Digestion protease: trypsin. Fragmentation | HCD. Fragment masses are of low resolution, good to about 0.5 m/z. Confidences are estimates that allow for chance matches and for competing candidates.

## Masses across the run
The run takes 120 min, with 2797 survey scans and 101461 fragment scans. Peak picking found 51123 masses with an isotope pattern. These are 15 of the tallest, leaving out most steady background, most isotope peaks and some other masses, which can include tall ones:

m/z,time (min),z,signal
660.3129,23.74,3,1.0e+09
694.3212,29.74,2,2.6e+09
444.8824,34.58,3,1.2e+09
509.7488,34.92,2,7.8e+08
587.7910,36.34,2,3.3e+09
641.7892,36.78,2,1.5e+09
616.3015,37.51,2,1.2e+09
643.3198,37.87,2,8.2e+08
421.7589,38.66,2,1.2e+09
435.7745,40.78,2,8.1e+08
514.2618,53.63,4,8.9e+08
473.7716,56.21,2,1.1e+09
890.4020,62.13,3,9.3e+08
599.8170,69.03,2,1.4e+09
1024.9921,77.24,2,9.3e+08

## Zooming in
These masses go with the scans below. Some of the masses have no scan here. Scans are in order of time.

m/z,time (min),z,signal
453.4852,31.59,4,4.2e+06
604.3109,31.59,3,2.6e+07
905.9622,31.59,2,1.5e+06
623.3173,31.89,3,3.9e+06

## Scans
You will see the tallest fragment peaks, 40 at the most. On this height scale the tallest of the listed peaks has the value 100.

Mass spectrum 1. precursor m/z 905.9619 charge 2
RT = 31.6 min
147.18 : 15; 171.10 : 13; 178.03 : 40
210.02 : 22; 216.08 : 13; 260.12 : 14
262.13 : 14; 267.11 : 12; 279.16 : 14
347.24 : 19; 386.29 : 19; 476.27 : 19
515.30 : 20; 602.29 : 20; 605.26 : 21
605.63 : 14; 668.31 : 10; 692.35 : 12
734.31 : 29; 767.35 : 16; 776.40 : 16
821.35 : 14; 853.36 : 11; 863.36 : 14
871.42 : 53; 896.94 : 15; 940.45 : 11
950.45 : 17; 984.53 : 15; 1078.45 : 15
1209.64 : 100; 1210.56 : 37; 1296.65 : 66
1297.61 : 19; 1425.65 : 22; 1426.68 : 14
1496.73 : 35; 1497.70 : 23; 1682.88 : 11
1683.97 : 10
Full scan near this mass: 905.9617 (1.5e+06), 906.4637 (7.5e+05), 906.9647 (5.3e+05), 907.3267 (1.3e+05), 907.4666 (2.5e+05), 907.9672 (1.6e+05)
Suggested sequence: KSVAESPQLHEEESLK
Probability correct: 0.99
Assignments: y1 = 147.18, b2 = 216.08, y2 = 260.12, y3 = 347.24, b4 = 386.29, y4 = 476.27, b5 = 515.30, b6 = 602.29, y5 = 605.26, y10^2 = 605.63, b12^2 = 668.31, y6 = 734.31, b14^2 = 776.40, y7-H2O = 853.36, y7 = 871.42, p-H2O^2 = 896.94, b9 = 940.45, y8 = 984.53, y10 = 1209.64, y10 M+1 = 1210.56, y11 = 1296.65, y11 M+1 = 1297.61, y12 = 1425.65, y12 M+1 = 1426.68, y13 = 1496.73, y13 M+1 = 1497.70, y15 = 1682.88, y15 M+1 = 1683.97

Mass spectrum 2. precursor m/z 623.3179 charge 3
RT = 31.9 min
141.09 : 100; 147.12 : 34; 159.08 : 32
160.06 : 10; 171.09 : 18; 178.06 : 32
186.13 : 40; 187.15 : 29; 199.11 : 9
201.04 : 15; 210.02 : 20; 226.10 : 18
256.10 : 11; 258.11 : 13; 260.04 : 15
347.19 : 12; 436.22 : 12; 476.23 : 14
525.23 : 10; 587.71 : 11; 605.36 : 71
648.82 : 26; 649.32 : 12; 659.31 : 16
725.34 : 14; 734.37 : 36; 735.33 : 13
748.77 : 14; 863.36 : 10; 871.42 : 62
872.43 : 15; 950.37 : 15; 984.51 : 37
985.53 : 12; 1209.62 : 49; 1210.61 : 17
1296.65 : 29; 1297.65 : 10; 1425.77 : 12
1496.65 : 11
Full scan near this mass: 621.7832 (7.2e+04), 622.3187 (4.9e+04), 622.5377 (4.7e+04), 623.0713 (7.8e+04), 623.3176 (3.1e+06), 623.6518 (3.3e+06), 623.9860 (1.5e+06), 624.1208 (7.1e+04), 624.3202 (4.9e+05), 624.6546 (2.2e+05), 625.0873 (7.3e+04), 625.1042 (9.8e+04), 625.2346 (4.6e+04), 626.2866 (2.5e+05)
Relative to scan 1, the neutral mass is about 57.02 Da heavier. The peaks in common include scan 1's y5, y6, y7, y8, y10, y11, y12 and y13. Moved by the same mass: that scan's b6 to 659.31.
Suggested sequence: (cam)-KSVAESPQLHEEESLK
Probability correct: 0.65
Next best: K(cam)SVAESPQLHEEESLK, probability 0.10; other, probability 0.25
These differ only in where the modification sits.
Assignments for the leading candidate: y1 = 147.12, b1 = 186.13, b2-NH3 = 256.10, y3 = 347.19, y7^2 = 436.22, y4 = 476.23, y5 = 605.36, y11^2 = 648.82, b6 = 659.31, y6 = 734.37, y6 M+1 = 735.33, y13^2 = 748.77, y7 = 871.42, y7 M+1 = 872.43, y8 = 984.51, y8 M+1 = 985.53, y10 = 1209.62, y10 M+1 = 1210.61, y11 = 1296.65, y11 M+1 = 1297.65, y12 = 1425.77, y13 = 1496.65

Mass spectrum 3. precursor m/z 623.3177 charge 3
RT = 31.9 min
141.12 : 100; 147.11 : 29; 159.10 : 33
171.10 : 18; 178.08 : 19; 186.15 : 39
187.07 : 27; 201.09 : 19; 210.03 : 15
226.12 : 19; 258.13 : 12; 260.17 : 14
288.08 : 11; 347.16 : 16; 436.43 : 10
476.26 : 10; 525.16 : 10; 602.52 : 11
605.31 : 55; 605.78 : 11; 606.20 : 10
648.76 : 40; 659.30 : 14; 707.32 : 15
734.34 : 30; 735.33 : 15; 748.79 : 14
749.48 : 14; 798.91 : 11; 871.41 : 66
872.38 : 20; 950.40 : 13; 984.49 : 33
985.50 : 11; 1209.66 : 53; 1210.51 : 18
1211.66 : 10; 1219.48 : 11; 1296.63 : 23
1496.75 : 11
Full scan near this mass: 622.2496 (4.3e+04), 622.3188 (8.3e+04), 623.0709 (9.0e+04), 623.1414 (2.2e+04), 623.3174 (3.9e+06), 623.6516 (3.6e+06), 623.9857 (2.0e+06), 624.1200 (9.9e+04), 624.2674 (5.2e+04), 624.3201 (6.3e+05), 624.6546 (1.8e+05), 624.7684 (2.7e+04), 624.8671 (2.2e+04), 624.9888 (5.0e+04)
Compared with scan 1, the neutral mass is about 57.02 Da heavier. Recurring here: that scan's y5, y6, y7, y8, y10, y10^2, y11 and y13. Shifted by that mass: scan 1's b6 to 659.30.
Suggested sequence: (cam)-KSVAESPQLHEEESLK
Probability correct: 0.75
Next best: K(cam)SVAESPQLHEEESLK, probability 0.10
These differ only in where the modification sits.
Assignments for the leading candidate: y1 = 147.11, b1 = 186.15, y2 = 260.17, y3 = 347.16, y7^2 = 436.43, y4 = 476.26, y5 = 605.31, y10^2 = 605.78, y11^2 = 648.76, b6 = 659.30, y6 = 734.34, y6 M+1 = 735.33, y13^2 = 748.79, y7 = 871.41, y7 M+1 = 872.38, y8 = 984.49, y8 M+1 = 985.50, y10 = 1209.66, y10 M+1 = 1210.51, y11 = 1296.63, y13 = 1496.75

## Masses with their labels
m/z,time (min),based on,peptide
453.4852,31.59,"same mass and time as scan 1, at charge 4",KSVAESPQLHEEESLK
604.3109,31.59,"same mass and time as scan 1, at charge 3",KSVAESPQLHEEESLK
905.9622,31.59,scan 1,KSVAESPQLHEEESLK
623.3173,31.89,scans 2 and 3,(cam)-KSVAESPQLHEEESLK (site uncertain)